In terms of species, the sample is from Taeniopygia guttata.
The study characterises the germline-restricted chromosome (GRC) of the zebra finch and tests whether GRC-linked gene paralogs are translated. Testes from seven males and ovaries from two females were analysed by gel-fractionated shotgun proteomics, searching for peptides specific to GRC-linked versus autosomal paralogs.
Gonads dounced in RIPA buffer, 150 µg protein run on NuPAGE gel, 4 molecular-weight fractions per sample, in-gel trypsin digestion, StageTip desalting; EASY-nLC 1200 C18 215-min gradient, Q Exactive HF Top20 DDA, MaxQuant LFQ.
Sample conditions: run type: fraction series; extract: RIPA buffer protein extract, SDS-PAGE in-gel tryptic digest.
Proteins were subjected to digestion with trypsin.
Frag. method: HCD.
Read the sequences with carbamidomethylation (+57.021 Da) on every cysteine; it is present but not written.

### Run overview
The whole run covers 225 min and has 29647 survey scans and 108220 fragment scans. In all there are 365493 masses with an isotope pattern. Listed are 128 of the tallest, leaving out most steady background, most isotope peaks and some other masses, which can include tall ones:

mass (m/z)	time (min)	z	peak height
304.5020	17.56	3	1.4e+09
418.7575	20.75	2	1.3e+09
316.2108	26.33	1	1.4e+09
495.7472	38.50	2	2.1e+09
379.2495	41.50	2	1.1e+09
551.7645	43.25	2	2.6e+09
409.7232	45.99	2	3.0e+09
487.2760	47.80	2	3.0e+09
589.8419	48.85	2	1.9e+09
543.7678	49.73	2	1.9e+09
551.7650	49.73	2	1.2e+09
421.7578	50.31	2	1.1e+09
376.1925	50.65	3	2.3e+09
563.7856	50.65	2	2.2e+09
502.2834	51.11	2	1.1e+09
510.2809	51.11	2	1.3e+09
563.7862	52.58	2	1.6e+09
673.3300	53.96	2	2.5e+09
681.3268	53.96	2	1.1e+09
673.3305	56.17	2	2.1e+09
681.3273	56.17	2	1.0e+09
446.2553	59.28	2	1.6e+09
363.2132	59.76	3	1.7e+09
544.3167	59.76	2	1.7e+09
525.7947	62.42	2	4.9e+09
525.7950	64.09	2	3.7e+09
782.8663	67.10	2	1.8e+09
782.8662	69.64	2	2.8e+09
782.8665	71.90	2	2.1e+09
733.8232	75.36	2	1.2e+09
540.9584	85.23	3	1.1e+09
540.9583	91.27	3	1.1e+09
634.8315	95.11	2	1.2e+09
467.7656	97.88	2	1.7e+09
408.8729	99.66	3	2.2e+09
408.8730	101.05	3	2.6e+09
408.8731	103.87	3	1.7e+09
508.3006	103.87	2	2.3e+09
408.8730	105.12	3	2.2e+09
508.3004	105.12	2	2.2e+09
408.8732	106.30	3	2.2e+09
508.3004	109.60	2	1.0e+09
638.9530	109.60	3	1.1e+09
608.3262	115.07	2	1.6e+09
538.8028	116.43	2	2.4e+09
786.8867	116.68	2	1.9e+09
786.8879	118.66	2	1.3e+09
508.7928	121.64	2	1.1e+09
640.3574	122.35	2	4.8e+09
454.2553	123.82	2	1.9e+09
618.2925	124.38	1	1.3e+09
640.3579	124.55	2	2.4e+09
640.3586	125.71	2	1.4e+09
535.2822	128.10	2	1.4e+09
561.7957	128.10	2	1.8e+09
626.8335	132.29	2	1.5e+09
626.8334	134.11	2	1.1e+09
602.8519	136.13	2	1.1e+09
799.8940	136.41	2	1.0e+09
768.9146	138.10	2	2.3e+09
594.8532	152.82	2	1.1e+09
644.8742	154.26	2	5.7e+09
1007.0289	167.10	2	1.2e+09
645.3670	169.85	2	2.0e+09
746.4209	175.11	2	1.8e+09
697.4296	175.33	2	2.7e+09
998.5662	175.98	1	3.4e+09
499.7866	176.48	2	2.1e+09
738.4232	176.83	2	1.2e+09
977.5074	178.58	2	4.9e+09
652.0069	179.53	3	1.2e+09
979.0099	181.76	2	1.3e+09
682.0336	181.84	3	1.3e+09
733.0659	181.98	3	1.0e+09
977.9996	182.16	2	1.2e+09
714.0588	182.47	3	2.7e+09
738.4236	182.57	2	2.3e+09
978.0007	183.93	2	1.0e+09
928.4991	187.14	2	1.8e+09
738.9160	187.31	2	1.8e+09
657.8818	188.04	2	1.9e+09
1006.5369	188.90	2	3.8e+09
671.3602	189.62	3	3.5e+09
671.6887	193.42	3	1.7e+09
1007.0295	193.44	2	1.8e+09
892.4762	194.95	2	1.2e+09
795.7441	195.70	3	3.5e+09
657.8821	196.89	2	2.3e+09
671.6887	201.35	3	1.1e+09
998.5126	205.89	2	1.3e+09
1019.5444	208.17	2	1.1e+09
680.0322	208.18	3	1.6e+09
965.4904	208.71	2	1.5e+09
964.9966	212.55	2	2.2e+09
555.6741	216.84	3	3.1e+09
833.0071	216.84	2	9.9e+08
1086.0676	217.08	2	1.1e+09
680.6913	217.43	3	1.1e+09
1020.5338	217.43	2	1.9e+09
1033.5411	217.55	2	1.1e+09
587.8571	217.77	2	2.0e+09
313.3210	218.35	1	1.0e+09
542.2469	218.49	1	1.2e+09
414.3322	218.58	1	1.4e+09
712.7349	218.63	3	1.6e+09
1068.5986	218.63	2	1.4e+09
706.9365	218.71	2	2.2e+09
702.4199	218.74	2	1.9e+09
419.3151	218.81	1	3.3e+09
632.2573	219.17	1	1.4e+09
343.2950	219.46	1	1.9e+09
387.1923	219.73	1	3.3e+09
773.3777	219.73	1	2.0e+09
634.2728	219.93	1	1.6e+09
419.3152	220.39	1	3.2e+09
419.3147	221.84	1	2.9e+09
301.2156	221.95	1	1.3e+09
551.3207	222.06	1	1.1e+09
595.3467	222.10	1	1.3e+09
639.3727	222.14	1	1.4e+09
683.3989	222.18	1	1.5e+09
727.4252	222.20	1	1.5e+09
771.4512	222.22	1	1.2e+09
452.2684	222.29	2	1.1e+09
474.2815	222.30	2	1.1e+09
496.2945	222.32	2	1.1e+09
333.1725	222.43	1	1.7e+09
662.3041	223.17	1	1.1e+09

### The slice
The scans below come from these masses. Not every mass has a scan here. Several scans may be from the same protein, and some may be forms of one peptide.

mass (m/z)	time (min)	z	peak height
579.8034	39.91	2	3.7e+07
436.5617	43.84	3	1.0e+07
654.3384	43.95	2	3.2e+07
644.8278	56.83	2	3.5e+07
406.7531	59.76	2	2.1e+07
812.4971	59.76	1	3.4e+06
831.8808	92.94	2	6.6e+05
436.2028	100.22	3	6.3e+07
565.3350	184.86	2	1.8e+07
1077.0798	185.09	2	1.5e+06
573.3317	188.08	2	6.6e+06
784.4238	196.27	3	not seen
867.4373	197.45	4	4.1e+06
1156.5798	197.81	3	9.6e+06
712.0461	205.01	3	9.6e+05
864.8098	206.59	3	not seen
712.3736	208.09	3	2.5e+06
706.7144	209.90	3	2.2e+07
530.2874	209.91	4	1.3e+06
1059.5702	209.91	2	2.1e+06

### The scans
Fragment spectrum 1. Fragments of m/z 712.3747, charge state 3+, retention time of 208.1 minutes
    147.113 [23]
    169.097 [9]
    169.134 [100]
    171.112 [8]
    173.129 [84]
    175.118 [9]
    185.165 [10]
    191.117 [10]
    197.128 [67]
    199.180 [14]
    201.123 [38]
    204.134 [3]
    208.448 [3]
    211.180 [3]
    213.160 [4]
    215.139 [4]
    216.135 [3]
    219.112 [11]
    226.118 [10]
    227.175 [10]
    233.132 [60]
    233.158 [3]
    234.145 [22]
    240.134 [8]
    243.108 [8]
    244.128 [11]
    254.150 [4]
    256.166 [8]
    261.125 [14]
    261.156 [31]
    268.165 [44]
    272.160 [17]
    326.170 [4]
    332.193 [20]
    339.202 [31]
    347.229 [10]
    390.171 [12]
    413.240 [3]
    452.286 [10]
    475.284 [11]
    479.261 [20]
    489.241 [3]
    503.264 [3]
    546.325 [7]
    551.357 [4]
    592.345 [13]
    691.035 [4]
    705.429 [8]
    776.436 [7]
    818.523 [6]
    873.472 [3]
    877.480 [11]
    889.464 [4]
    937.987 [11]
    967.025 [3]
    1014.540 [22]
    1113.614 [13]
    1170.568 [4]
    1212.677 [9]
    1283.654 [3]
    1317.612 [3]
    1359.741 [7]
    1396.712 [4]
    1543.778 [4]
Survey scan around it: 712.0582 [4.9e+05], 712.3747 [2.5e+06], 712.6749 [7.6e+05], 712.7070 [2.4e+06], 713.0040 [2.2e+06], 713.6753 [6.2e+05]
Fragment ions: 147.113 is y1 +K; 261.156 is y2 +N; 332.193 is y3 +A; 479.261 is y4 +F; 240.134 is y4++; 592.345 is y5 +L; 705.429 is y6 +L; 818.523 is y7 +L; 873.472 is y15++; 261.125 is b2 +M[Oxidation]L; 390.171 is b3 +Q[Deamidated]; 1317.612 is b11; 1543.778 is b13 +LL; 937.987 is b16++ +LFA; 244.128 is y2-NH3; 197.128 is b2-CH4SO; 326.170 is b3-CH4SO; 233.132 is a2
Sequence: M[Oxidation]LQ[Deamidated]EDELRDAVLLLFANK
Posterior probability: 98%
Source protein: ADP-ribosylation factor (ARF4, A0A674GZV2)

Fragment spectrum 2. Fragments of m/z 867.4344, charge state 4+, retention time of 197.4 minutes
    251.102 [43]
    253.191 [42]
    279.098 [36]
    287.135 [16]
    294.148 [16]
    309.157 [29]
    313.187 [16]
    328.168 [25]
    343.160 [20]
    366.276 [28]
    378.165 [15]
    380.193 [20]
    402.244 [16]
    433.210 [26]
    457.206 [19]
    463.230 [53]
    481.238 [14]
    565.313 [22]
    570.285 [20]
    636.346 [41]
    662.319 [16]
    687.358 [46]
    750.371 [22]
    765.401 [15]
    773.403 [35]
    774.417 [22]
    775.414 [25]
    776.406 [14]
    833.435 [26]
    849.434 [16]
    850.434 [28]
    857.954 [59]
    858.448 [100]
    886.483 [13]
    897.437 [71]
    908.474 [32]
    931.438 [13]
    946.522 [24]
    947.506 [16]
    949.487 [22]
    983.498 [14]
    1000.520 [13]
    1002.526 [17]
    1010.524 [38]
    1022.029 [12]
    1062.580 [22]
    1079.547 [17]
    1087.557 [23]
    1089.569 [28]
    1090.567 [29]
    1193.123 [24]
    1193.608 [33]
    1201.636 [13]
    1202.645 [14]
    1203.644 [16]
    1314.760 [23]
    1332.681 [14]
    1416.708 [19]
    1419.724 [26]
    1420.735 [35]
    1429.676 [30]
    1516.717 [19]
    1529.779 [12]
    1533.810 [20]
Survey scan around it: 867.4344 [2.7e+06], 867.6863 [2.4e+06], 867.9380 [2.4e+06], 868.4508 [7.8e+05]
Fragment ions: 294.148 is y2 +M[Oxidation]K; 750.371 is y6; 897.437 is y7 +F; 1010.524 is y8 +I; 1089.569 is y20++; 433.210 is b4; 931.438 is b18++; 833.435 is y7-CH4SO; 946.522 is y8-CH4SO; 1203.644 is y23-NH3++; 328.168 is b3-H2O
Sequence: MTISPDYAYGSTGHPGIIPPNATLIFDVELM[Oxidation]K via the M+2 peak
Posterior probability: 55%
Source protein: peptidylprolyl isomerase (B5G2R5), if the peptide is right

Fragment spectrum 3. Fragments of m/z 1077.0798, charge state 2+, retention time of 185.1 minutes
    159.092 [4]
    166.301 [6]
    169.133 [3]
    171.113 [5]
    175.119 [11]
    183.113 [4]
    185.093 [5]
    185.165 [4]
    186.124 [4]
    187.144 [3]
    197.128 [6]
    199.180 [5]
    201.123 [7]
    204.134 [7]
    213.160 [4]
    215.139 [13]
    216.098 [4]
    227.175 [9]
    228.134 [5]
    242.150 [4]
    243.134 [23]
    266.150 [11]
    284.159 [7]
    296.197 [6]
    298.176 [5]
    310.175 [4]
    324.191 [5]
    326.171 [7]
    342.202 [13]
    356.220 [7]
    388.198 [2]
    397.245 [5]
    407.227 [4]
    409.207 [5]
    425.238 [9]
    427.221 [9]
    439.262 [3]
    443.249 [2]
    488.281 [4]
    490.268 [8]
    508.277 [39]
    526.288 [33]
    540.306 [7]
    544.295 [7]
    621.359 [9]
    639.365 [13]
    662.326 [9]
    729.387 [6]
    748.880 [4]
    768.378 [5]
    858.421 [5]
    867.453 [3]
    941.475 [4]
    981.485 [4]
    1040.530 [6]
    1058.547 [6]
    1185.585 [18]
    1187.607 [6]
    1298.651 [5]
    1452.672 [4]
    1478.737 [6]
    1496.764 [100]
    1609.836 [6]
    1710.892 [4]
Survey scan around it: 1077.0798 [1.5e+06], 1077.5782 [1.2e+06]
Fragment ions: 310.175 is y2 +YK; 768.378 is y6; 867.453 is y7 +V; 981.485 is y8 +N; 1185.585 is y10 +GF; 1298.651 is y11 +I; 1496.764 is y13 +PT; 748.880 is y13++; 1609.836 is y14 +I; 1710.892 is y15 +T; 243.134 is b2 +EI; 342.202 is b3 +V; 443.249 is b4 +T; 544.295 is b5 +T; 1478.737 is y13-H2O; 324.191 is b3-H2O; 425.238 is b4-H2O; 526.288 is b5-H2O; 639.365 is b6-H2O; 215.139 is a2; 171.113 is internal-IG; 183.113 is internal-VT-H2O; 185.165 is internal-IV-CO; 201.123 is internal-VT; 213.160 is internal-IV
Sequence: EIVTTIPTIGFNVETVEYK
Posterior probability: 99%
Source protein: ADP-ribosylation factor (ARF4, A0A674GZV2)

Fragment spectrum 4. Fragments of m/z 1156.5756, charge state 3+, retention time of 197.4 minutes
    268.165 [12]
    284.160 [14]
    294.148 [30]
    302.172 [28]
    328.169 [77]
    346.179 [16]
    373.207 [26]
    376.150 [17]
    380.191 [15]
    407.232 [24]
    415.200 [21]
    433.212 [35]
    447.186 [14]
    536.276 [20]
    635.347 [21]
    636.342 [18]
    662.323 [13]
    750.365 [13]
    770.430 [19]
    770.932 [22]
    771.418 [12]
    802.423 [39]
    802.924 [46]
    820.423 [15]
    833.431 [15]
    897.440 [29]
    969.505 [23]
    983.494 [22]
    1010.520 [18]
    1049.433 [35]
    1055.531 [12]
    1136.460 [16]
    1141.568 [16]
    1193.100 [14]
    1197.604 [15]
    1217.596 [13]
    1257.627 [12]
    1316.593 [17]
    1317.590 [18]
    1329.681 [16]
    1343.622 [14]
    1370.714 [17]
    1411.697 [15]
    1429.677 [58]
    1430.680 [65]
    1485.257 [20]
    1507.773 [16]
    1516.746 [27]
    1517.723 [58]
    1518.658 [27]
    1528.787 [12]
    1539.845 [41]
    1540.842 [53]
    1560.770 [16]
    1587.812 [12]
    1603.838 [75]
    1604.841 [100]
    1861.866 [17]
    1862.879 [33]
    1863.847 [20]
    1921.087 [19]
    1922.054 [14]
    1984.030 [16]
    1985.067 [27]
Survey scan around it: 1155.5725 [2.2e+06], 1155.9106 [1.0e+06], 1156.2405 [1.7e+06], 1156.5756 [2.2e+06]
Fragment ions: 294.148 is y2 +M[Oxidation]K; 407.232 is y3 +L; 536.276 is y4 +E; 635.347 is y5 +V; 750.365 is y6 +D; 897.440 is y7 +F; 1010.520 is y8 +I; 1507.773 is y13; 1604.841 is y14 +P; 802.924 is y14++; 1985.067 is y18; 1329.681 is y25++; 1560.770 is y29++; 346.179 is b3 +MTI; 433.212 is b4 +S; 1861.866 is b18; 1587.812 is y14-NH3; 328.169 is b3-H2O; 415.200 is b4-H2O; 268.165 is internal-PGI; 284.160 is internal-TIS-H2O; 302.172 is internal-TIS; 376.150 is internal-PDY; 447.186 is internal-PDYA; 1862.879 is b18 iso1
Sequence: MTISPDYAYGSTGHPGIIPPN[Deamidated]ATLIFDVELM[Oxidation]K via the M+2 peak
Posterior probability: 85%
Source protein: peptidylprolyl isomerase (B5G2R5)

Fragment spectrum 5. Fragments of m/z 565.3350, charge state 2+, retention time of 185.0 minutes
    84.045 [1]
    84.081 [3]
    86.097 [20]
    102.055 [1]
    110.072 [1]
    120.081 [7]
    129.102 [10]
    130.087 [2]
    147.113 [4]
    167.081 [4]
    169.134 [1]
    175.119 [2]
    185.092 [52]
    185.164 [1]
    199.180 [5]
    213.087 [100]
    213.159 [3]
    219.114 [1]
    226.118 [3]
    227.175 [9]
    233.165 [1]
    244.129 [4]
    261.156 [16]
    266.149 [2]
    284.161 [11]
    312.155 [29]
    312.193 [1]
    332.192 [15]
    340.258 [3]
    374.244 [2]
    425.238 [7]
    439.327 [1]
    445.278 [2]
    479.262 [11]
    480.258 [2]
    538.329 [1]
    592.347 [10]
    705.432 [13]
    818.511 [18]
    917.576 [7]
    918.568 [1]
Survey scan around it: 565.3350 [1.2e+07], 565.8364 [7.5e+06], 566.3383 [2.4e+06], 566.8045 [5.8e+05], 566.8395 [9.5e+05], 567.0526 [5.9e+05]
Against scan 1, the neutral mass is about 1005.45 Da lighter. Shared peaks include scan 1's y1, y2, y3, y4, y5, y6 and y7. Moved by the same mass: scan 1's b13 to 538.329 (b5 here).
Fragment ions: 147.113 is y1 +K; 261.156 is y2 +N; 332.192 is y3 +A; 479.262 is y4 +F; 592.347 is y5 +L; 705.432 is y6 +L; 818.511 is y7 +L; 917.576 is y8 +V; 213.087 is b2 +[Delta:H(2)C(2)]-DA; 312.155 is b3 +V; 425.238 is b4 +L; 538.329 is b5 +L; 129.102 is y1-H2O; 130.087 is y1-NH3; 244.129 is y2-NH3; 185.092 is a2; 284.161 is a3; 185.164 is internal-VL-CO; 199.180 is internal-LL-CO; 213.159 is internal-VL; 219.114 is internal-FA; 227.175 is internal-LL; 340.258 is internal-LLL; 374.244 is internal-LLF; 439.327 is internal-VLLL; 445.278 is internal-LLFA; 84.081 is imm K-NH3; 86.097 is imm L/I; 120.081 is imm F
Sequence: [Delta:H(2)C(2)]-DAVLLLFANK
Posterior probability: 85%
Source protein: ADP-ribosylation factor (ARF4, A0A674GZV2)

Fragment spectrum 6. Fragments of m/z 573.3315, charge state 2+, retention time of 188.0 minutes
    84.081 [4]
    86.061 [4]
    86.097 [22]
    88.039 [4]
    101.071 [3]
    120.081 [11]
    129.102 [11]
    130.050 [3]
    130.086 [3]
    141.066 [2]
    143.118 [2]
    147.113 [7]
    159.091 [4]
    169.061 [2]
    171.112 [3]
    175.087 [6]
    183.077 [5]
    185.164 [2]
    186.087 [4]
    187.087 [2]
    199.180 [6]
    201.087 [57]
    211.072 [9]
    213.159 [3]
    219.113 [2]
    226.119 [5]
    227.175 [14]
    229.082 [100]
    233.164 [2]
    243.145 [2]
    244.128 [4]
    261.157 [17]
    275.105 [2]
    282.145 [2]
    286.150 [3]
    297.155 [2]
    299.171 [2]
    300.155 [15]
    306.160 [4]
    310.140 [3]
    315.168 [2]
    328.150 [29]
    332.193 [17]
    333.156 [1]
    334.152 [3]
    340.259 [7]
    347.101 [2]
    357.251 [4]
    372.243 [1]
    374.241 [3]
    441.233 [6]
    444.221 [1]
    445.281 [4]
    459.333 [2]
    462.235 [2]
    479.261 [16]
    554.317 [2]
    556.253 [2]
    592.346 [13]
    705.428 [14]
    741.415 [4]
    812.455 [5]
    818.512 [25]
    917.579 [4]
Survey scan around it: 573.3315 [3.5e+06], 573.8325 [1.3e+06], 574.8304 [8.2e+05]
Relative to scan 5, this peptide measures about 15.99 Da heavier. Shared peaks include that scan's y1, y2, y3, y4, y5, y6, y7 and y8. Shifted by that mass: that scan's b2 to 229.082, b3 to 328.150, b4 to 441.233, b5 to 554.317.
Fragment ions: 147.113 is y1 +K; 261.157 is y2 +N; 332.193 is y3 +A; 479.261 is y4 +F; 592.346 is y5 +L; 705.428 is y6 +L; 818.512 is y7 +L; 917.579 is y8 +V; 229.082 is b2 +[Acetyl]-DA; 328.150 is b3 +V; 441.233 is b4 +L; 554.317 is b5 +L; 129.102 is y1-H2O; 130.086 is y1-NH3; 243.145 is y2-H2O; 244.128 is y2-NH3; 315.168 is y3-NH3; 462.235 is y4-NH3; 211.072 is b2-H2O; 310.140 is b3-H2O; 130.050 is a1; 201.087 is a2; 300.155 is a3; 143.118 is internal-AV-CO; 171.112 is internal-AV; 185.164 is internal-VL-CO; 186.087 is internal-AN; 199.180 is internal-LL-CO; 213.159 is internal-VL; 219.113 is internal-FA; 227.175 is internal-LL; 333.156 is internal-FAN; 340.259 is internal-LLL; 374.241 is internal-LLF; 445.281 is internal-LLFA; 84.081 is imm K-NH3; 86.097 is imm L/I; 88.039 is imm D; 120.081 is imm F
Sequence: [Acetyl]-DAVLLLFANK
Posterior probability: 80%
Source protein: ADP-ribosylation factor (ARF4, A0A674GZV2), if the peptide is right

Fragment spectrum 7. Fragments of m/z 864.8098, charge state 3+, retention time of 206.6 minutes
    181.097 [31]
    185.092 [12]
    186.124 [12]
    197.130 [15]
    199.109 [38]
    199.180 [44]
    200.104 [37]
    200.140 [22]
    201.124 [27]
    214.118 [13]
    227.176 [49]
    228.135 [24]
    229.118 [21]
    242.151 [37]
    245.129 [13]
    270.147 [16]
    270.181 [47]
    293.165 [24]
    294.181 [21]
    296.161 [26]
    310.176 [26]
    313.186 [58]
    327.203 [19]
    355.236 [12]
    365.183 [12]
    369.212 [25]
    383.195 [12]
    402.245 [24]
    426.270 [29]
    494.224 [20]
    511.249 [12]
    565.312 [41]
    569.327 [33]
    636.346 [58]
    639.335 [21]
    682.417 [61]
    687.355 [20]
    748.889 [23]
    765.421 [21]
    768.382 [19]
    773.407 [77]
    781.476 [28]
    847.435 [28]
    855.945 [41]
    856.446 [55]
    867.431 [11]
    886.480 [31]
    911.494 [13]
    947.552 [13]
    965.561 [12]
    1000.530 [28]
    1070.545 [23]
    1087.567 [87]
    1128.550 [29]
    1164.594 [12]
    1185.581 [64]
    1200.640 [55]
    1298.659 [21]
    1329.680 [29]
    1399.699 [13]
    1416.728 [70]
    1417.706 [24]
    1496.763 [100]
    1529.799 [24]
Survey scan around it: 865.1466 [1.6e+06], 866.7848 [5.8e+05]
Against scan 3, the neutral mass is about 439.26 Da heavier. The peaks in common include scan 3's y2, y6, y10, y11, y13 and y13++. Moved by the same mass: scan 3's b3 to 781.476 (b7 here).
Fragment ions: 310.176 is y2 +YK; 639.335 is y5 +TVE; 768.382 is y6 +E; 867.431 is y7 +V; 1128.550 is y9 +FN; 1185.581 is y10 +G; 1298.659 is y11 +I; 1399.699 is y12 +T; 1496.763 is y13 +P; 748.889 is y13++; 855.945 is y15++ +TI; 270.181 is b2 +LK[Formyl]; 569.327 is b5 +LGE; 682.417 is b6 +I; 781.476 is b7 +V; 847.435 is y15-NH3++; 965.561 is b9-H2O; 327.203 is internal-K[Formyl]LG; 369.212 is internal-PTIG; 856.446 is y15++ iso1
Sequence: LK[Formyl]LGEIVTTIPTIGFNVETVEYK
Posterior probability: 80%
Next best: [Formyl]-LKLGEIVTTIPTIGFNVETVEYK (prob. 10%)
Positional isomers that this scan does not fully resolve.
Source protein: ADP-ribosylation factor (ARF4, A0A674GZV2)

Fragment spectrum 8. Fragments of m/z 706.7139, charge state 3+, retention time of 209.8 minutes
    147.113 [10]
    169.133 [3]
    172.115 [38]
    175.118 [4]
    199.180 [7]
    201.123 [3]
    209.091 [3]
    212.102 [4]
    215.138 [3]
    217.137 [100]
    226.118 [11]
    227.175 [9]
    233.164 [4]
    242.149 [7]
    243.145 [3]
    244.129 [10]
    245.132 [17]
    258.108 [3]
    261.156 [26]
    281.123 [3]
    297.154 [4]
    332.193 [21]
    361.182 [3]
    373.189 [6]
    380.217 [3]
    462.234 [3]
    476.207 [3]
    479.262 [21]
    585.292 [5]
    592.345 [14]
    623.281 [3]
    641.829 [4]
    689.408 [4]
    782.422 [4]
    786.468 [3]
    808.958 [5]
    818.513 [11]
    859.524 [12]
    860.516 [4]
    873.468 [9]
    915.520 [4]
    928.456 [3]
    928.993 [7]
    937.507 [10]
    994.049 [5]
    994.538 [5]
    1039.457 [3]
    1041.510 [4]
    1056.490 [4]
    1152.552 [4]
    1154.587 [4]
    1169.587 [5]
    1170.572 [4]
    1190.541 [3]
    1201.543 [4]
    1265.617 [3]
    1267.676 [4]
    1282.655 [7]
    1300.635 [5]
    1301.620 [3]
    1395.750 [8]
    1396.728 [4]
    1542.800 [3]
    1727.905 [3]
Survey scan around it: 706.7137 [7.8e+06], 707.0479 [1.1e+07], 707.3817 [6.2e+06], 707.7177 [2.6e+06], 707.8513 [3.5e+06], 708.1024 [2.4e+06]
Compared with scan 1, this peptide measures about 16.98 Da lighter. Shared peaks include that scan's y1, y2, y3, y4, y5, y7 and y15++. Shifted by that mass: that scan's b3 to 373.189, b11 to 1300.635.
Fragment ions: 147.113 is y1 +K; 261.156 is y2 +N; 332.193 is y3 +A; 479.262 is y4 +F; 592.345 is y5 +L; 818.513 is y7 +LL; 808.958 is y14++; 873.468 is y15++ +E; 937.507 is y16++ +Q; 994.049 is y17++ +L; 245.132 is b2 +ML; 373.189 is b3 +Q; 1201.543 is b10; 1300.635 is b11 +V; 243.145 is y2-H2O; 244.129 is y2-NH3; 462.234 is y4-NH3; 928.993 is y16-NH3++; 217.137 is a2; 199.180 is internal-LL-CO; 227.175 is internal-LL; 242.149 is internal-LQ; 258.108 is internal-QE
Sequence: MLQEDELRDAVLLLFANK
Posterior probability: 99%
Source protein: ADP-ribosylation factor (ARF4, A0A674GZV2)

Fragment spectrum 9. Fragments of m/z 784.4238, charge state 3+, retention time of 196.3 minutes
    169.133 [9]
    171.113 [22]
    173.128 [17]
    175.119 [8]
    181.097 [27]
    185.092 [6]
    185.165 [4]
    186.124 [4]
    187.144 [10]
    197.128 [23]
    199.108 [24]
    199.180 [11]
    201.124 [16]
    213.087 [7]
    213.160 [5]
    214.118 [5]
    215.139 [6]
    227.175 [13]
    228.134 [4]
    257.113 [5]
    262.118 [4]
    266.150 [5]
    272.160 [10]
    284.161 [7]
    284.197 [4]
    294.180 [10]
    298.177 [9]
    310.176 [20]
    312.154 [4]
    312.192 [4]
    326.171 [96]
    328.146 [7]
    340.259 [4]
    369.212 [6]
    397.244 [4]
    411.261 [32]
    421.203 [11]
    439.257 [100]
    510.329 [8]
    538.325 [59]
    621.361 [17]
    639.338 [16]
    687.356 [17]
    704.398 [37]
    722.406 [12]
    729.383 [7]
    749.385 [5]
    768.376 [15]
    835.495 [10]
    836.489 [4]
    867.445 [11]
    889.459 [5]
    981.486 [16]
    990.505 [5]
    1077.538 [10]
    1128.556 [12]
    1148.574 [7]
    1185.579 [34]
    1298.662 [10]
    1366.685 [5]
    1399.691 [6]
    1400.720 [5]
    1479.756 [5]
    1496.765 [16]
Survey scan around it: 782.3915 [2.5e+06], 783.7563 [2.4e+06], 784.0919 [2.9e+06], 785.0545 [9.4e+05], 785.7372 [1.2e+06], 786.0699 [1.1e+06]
Against scan 3, this peptide measures about 198.10 Da heavier. The peaks in common include that scan's y2, y6, y7, y8, y10, y11 and y13.
Fragment ions: 310.176 is y2 +YK; 639.338 is y5 +TVE; 768.376 is y6 +E; 867.445 is y7 +V; 981.486 is y8 +N; 1128.556 is y9 +F; 1185.579 is y10 +G; 1298.662 is y11 +I; 1496.765 is y13 +PT; 199.108 is b2 +[Formyl]-LG; 181.097 is b2-H2O; 171.113 is a2; 272.160 is internal-TIG; 294.180 is internal-TIP-H2O; 312.192 is internal-TIP; 369.212 is internal-PTIG
Sequence: [Formyl]-LGEIVTTIPTIGFNVETVEYK
Posterior probability: 80%
Source protein: ADP-ribosylation factor (ARF4, A0A674GZV2), if the peptide is right

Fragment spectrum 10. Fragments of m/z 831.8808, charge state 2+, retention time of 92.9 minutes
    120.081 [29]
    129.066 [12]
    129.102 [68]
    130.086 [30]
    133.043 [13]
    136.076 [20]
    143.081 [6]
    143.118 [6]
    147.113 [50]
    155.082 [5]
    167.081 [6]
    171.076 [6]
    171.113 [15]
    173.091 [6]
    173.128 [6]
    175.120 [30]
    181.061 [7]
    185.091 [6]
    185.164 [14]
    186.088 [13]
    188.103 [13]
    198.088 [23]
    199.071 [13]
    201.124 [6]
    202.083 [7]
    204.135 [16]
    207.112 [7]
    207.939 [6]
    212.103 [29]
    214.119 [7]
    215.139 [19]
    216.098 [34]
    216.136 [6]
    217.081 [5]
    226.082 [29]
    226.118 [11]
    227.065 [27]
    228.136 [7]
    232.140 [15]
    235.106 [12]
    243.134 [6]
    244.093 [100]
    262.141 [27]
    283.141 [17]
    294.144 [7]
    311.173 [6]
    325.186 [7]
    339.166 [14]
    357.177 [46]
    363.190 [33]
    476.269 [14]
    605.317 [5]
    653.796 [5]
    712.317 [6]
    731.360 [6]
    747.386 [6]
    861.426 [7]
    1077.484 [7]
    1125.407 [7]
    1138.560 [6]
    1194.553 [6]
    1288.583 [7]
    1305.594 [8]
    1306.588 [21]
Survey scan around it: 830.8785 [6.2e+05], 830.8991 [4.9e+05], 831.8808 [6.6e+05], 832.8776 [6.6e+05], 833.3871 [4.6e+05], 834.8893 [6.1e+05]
Fragment ions: 147.113 is y1 +K; 262.141 is y2 +D; 363.190 is y3 +T; 476.269 is y4 +I; 605.317 is y5 +E; 747.386 is y7 +AA; 861.426 is y8 +N; 1306.588 is y12; 653.796 is y12++; 244.093 is b2 +QD; 357.177 is b3 +L; 129.102 is y1-H2O; 130.086 is y1-NH3; 1288.583 is y12-H2O; 226.082 is b2-H2O; 227.065 is b2-NH3; 339.166 is b3-H2O; 216.098 is a2; 143.081 is internal-AA; 186.088 is internal-NA; 199.071 is internal-TD-H2O; 215.139 is internal-IT; 217.081 is internal-TD; 243.134 is internal-EI
Sequence: QDLP[Oxidation]NAM[Oxidation]NAAEITDK
Posterior probability: 70%
Source protein: a variant or close relative of ADP-ribosylation factor (ARF4, A0A674GZV2), if the peptide is right

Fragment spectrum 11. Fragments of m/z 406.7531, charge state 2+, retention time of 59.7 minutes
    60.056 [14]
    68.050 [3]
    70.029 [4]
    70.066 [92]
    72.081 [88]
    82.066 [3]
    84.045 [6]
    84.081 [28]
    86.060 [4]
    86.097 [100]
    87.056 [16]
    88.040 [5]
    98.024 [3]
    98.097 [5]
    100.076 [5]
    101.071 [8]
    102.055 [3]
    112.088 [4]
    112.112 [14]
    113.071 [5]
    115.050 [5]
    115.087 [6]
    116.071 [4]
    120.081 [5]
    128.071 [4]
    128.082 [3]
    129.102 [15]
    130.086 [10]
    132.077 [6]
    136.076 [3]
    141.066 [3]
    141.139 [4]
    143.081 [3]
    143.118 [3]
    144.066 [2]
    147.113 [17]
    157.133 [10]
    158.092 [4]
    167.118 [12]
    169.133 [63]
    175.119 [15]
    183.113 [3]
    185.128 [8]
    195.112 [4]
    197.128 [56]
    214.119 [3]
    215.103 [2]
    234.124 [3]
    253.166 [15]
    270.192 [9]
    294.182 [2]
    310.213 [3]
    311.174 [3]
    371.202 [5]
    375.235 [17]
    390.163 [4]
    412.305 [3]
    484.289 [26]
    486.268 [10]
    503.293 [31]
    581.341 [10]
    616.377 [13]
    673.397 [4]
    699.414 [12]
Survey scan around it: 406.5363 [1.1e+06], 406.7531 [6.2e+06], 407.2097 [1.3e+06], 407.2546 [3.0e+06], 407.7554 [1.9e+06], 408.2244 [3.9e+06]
Fragment ions: 175.119 is y1 +R; 375.235 is y3 +SL; 503.293 is y4 +Q; 616.377 is y5 +L; 673.397 is y6 +G; 197.128 is b2 +[Delta:H(2)C(2)]-LG; 310.213 is b3 +L; 158.092 is y1-NH3; 270.192 is y2-H2O; 486.268 is y4-NH3; 112.112 is a1; 169.133 is a2; 84.045 is imm Q-NH3; 86.097 is imm L/I; 101.071 is imm Q; 112.088 is imm R-NH3
Sequence: [Delta:H(2)C(2)]-LGLQSLR
Posterior probability: 85%
Source protein: ADP-ribosylation factor (ARF4, A0A674GZV2)

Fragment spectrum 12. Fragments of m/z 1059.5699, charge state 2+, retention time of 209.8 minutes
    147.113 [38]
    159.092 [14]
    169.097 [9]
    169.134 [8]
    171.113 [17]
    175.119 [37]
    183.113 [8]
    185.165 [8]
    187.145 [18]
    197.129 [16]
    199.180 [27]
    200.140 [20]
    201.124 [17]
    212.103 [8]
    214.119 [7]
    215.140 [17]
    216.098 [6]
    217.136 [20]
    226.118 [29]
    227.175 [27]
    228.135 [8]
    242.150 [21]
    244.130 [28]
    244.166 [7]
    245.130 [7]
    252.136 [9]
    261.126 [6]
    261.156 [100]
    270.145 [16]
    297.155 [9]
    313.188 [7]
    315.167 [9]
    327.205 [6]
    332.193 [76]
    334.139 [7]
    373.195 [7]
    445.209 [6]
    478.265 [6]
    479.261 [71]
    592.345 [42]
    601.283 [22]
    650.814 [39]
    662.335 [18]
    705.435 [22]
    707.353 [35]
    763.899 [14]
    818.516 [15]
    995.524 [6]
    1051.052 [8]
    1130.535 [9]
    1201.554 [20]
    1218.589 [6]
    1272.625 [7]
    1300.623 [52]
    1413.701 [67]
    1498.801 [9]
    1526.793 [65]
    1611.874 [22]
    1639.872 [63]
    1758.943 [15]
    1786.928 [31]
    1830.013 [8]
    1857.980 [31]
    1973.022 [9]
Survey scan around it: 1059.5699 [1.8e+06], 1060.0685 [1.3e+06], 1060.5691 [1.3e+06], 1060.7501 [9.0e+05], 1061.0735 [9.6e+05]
The same neutral mass as scan 8, at another charge and at about the same time. Shared peaks include scan 8's b10, b11, y1, y2, y3, y4, y5 and y7.
Fragment ions: 147.113 is y1 +K; 261.156 is y2 +N; 332.193 is y3 +A; 479.261 is y4 +F; 592.345 is y5 +L; 705.435 is y6 +L; 818.516 is y7 +L; 245.130 is b2 +ML; 373.195 is b3 +Q; 1201.554 is b10; 601.283 is b10++; 1300.623 is b11 +V; 650.814 is b11++; 1413.701 is b12 +L; 707.353 is b12++; 1526.793 is b13 +L; 763.899 is b13++; 1639.872 is b14 +L; 1786.928 is b15 +F; 1857.980 is b16 +A; 244.130 is y2-NH3; 315.167 is y3-NH3; 217.136 is a2; 1272.625 is a11; 1498.801 is a13; 1611.874 is a14; 1758.943 is a15; 1051.052 is precursor-NH3++; 171.113 is internal-AV; 199.180 is internal-LL-CO; 227.175 is internal-LL; 242.150 is internal-LQ
Sequence: MLQEDELRDAVLLLFANK
Posterior probability: 99%
Source protein: ADP-ribosylation factor (ARF4, A0A674GZV2)

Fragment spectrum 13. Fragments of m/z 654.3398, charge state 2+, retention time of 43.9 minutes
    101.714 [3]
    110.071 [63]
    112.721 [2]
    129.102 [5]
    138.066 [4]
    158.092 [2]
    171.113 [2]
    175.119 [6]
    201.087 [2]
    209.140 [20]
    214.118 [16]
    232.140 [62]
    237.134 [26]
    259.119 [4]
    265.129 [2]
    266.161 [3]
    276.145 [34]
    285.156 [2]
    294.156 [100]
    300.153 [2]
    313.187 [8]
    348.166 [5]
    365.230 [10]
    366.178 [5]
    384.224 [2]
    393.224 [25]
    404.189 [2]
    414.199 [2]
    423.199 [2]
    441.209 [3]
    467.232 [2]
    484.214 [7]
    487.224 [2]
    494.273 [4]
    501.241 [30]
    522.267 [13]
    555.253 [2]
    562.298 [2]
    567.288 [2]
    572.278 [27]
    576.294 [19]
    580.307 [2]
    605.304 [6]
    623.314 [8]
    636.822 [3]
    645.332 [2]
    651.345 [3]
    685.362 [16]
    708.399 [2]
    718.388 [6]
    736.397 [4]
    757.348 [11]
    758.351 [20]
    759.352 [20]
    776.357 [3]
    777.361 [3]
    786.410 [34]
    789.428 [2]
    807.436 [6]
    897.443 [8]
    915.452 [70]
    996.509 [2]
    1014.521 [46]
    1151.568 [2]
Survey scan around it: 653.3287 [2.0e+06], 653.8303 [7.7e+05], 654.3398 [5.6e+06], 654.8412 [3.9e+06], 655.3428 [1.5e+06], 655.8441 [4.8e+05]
Fragment ions: 175.119 is y1 +R; 232.140 is y2 +G; 404.189 is y4 +GD; 501.241 is y5 +P; 572.278 is y6 +A; 685.362 is y7 +I; 786.410 is y8 +T; 915.452 is y9 +E; 1014.521 is y10 +V; 576.294 is y11++ +H; 294.156 is b3 +GVH; 393.224 is b4 +V; 522.267 is b5 +E; 623.314 is b6 +T; 736.397 is b7 +I; 807.436 is b8 +A; 567.288 is b12++; 158.092 is y1-NH3; 484.214 is y5-NH3; 555.253 is y6-NH3; 897.443 is y9-H2O; 996.509 is y10-H2O; 276.145 is b3-H2O; 605.304 is b6-H2O; 718.388 is b7-H2O; 789.428 is b8-H2O; 129.102 is a2; 266.161 is a3; 365.230 is a4; 494.273 is a5; 708.399 is a7; 645.332 is precursor-H2O++; 209.140 is internal-VH-CO; 237.134 is internal-VH; 348.166 is internal-HVE-H2O; 366.178 is internal-HVE; 110.071 is imm H
Sequence: GVHVETIAPGDGR
Posterior probability: 99%
Source protein: peptidylprolyl isomerase (B5G2R5)

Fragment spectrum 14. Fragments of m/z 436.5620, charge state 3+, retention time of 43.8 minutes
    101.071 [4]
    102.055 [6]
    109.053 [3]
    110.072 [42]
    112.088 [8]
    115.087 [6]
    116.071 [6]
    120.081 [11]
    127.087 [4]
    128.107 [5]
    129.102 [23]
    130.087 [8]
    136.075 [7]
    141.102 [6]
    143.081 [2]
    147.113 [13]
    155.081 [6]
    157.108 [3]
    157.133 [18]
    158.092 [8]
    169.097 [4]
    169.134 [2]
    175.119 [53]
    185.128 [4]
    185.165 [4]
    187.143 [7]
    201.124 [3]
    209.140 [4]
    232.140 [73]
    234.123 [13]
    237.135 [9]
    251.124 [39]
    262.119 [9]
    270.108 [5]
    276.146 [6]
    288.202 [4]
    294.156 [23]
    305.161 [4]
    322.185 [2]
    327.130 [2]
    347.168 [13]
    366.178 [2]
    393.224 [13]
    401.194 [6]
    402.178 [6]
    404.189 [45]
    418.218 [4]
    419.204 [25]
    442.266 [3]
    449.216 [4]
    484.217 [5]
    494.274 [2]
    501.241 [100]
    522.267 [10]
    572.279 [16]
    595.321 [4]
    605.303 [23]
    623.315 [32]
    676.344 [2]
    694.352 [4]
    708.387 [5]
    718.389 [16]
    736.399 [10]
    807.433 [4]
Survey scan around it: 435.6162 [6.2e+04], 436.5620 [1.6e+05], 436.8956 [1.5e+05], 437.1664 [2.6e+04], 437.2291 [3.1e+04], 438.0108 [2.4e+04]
Same neutral mass as scan 13, at another charge and at about the same time. The peaks in common include scan 13's b6, b7, b8, y1, y2, y4, y5 and y6.
Fragment ions: 175.119 is y1 +R; 232.140 is y2 +G; 347.168 is y3 +D; 404.189 is y4 +G; 501.241 is y5 +P; 251.124 is y5++; 572.279 is y6 +A; 294.156 is b3 +GVH; 393.224 is b4 +V; 522.267 is b5 +E; 623.315 is b6 +T; 736.399 is b7 +I; 807.433 is b8 +A; 157.108 is y1-H2O; 158.092 is y1-NH3; 484.217 is y5-NH3; 276.146 is b3-H2O; 605.303 is b6-H2O; 718.389 is b7-H2O; 129.102 is a2; 494.274 is a5; 595.321 is a6; 127.087 is internal-PG-CO; 141.102 is internal-AP-CO; 155.081 is internal-PG; 157.133 is internal-IA-CO; 169.097 is internal-AP; 185.128 is internal-IA; 209.140 is internal-VH-CO; 237.135 is internal-VH; 270.108 is internal-PGD; 327.130 is internal-PGDG; 366.178 is internal-HVE; 102.055 is imm E; 110.072 is imm H; 112.088 is imm R-NH3
Sequence: GVHVETIAPGDGR
Posterior probability: 99%
Source protein: peptidylprolyl isomerase (B5G2R5)

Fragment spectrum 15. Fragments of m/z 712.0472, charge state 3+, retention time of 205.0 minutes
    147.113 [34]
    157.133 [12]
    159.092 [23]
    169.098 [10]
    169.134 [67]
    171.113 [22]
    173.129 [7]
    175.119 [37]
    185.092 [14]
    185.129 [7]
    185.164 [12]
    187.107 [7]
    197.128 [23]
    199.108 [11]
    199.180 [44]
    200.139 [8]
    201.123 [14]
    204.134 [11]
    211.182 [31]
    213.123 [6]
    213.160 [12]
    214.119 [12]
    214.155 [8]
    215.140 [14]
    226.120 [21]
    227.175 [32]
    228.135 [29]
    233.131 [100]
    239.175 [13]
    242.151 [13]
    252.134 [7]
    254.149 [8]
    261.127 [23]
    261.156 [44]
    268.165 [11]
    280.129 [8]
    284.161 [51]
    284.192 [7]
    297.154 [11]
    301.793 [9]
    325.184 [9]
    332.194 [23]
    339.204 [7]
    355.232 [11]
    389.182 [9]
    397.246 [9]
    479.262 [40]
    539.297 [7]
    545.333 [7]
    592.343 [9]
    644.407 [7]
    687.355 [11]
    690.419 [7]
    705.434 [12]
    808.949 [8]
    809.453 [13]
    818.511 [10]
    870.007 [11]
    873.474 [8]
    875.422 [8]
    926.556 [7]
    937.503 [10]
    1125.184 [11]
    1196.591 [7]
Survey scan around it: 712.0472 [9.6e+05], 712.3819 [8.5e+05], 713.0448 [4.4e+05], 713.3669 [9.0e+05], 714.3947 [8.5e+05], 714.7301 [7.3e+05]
Compared with scan 1, the neutral mass is about 0.98 Da lighter. Recurring here: that scan's y1, y2, y3, y4, y5, y6, y7 and y15++. Shifted by that mass, divided by the ion's charge: scan 1's b3 to 389.182, b16++ to 937.503.
Fragment ions: 147.113 is y1 +K; 261.156 is y2 +N; 332.194 is y3 +A; 479.262 is y4 +F; 592.343 is y5 +L; 705.434 is y6 +L; 818.511 is y7 +L; 808.949 is y14++; 873.474 is y15++ +E; 261.127 is b2 +M[Oxidation]L; 389.182 is b3 +Q; 937.503 is b16++; 197.128 is b2-CH4SO; 325.184 is b3-CH4SO; 233.131 is a2; 809.453 is y14++ iso1
Sequence: M[Oxidation]LQEDELRDAVLLLFANK
Posterior probability: 99%
Source protein: ADP-ribosylation factor (ARF4, A0A674GZV2)

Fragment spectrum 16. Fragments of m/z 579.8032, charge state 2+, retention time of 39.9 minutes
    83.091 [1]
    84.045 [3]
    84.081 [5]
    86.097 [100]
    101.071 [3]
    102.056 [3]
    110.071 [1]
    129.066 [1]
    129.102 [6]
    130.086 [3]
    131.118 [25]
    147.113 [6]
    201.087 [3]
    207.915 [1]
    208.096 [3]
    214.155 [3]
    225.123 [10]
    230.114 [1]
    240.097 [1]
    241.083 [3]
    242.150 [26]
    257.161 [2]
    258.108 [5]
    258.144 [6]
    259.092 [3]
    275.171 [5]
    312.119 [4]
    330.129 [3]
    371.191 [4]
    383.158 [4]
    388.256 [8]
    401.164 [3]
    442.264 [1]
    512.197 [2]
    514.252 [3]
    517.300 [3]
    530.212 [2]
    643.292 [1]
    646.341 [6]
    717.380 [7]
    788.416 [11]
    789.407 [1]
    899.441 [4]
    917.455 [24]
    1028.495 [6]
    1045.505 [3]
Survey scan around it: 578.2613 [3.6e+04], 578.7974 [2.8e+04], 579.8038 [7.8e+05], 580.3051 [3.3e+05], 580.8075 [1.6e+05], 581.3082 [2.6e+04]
Fragment ions: 147.113 is y1 +K; 275.171 is y2 +Q; 388.256 is y3 +L; 517.300 is y4 +E; 646.341 is y5 +E; 717.380 is y6 +A; 788.416 is y7 +A; 917.455 is y8 +E; 1045.505 is y9 +Q; 242.150 is b2 +IQ; 371.191 is b3 +E; 129.102 is y1-H2O; 130.086 is y1-NH3; 257.161 is y2-H2O; 258.144 is y2-NH3; 899.441 is y8-H2O; 1028.495 is y9-NH3; 514.252 is y9-H2O++; 225.123 is b2-NH3; 214.155 is a2; 201.087 is internal-EA; 230.114 is internal-QE-CO; 240.097 is internal-QE-H2O; 241.083 is internal-EE-H2O; 258.108 is internal-QE; 259.092 is internal-EE; 312.119 is internal-AEE-H2O; 330.129 is internal-AEE; 401.164 is internal-EAAE; 84.045 is imm E-H2O; 84.081 is imm K-NH3; 86.097 is imm L/I; 101.071 is imm Q; 102.056 is imm E
Sequence: IQEAAEELQK
Posterior probability: 99%
Source protein: ADP-ribosylation factor (ARF4, A0A674GZV2)

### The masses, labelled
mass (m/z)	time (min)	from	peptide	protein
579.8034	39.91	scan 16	IQEAAEELQK	ARF4
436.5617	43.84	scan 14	GVHVETIAPGDGR	peptidylprolyl isomerase (B5G2R5)
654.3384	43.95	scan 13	GVHVETIAPGDGR	peptidylprolyl isomerase (B5G2R5)
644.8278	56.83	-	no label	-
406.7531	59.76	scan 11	[Delta:H(2)C(2)]-LGLQSLR	ARF4
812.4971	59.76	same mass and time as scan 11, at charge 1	[Delta:H(2)C(2)]-LGLQSLR	ARF4
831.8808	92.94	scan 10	QDLP[Oxidation]NAM[Oxidation]NAAEITDK (uncertain)	a variant or close relative of ARF4, if the peptide is right
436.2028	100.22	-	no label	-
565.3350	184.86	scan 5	[Delta:H(2)C(2)]-DAVLLLFANK	ARF4
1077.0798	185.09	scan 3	EIVTTIPTIGFNVETVEYK	ARF4
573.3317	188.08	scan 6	[Acetyl]-DAVLLLFANK (uncertain)	ARF4, if the peptide is right
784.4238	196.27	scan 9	[Formyl]-LGEIVTTIPTIGFNVETVEYK (uncertain)	ARF4, if the peptide is right
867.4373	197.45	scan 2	MTISPDYAYGSTGHPGIIPPNATLIFDVELM[Oxidation]K via the M+2 peak (uncertain)	peptidylprolyl isomerase (B5G2R5), if the peptide is right
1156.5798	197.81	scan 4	MTISPDYAYGSTGHPGIIPPN[Deamidated]ATLIFDVELM[Oxidation]K via the M+2 peak	peptidylprolyl isomerase (B5G2R5)
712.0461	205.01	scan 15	M[Oxidation]LQEDELRDAVLLLFANK	ARF4
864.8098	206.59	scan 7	LK[Formyl]LGEIVTTIPTIGFNVETVEYK (site uncertain)	ARF4
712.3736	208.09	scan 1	M[Oxidation]LQ[Deamidated]EDELRDAVLLLFANK	ARF4
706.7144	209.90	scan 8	MLQEDELRDAVLLLFANK	ARF4
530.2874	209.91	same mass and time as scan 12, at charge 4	MLQEDELRDAVLLLFANK	ARF4
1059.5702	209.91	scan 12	MLQEDELRDAVLLLFANK	ARF4

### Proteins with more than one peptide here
- Scans 1, 3, 5, 7, 8, 11, 12, 15 and 16: 6 peptides of ADP-ribosylation factor (ARF4, A0A674GZV2). These scans cover residues 37-59, 100-127 and 143-149 of its 180 residues. Scans 6, 9 and 10 may belong here too.
- Scans 4, 13 and 14: 2 peptides of peptidylprolyl isomerase (B5G2R5). These scans cover residues 2-14 and 75-106 of its 108 residues. Scan 2 may belong here too.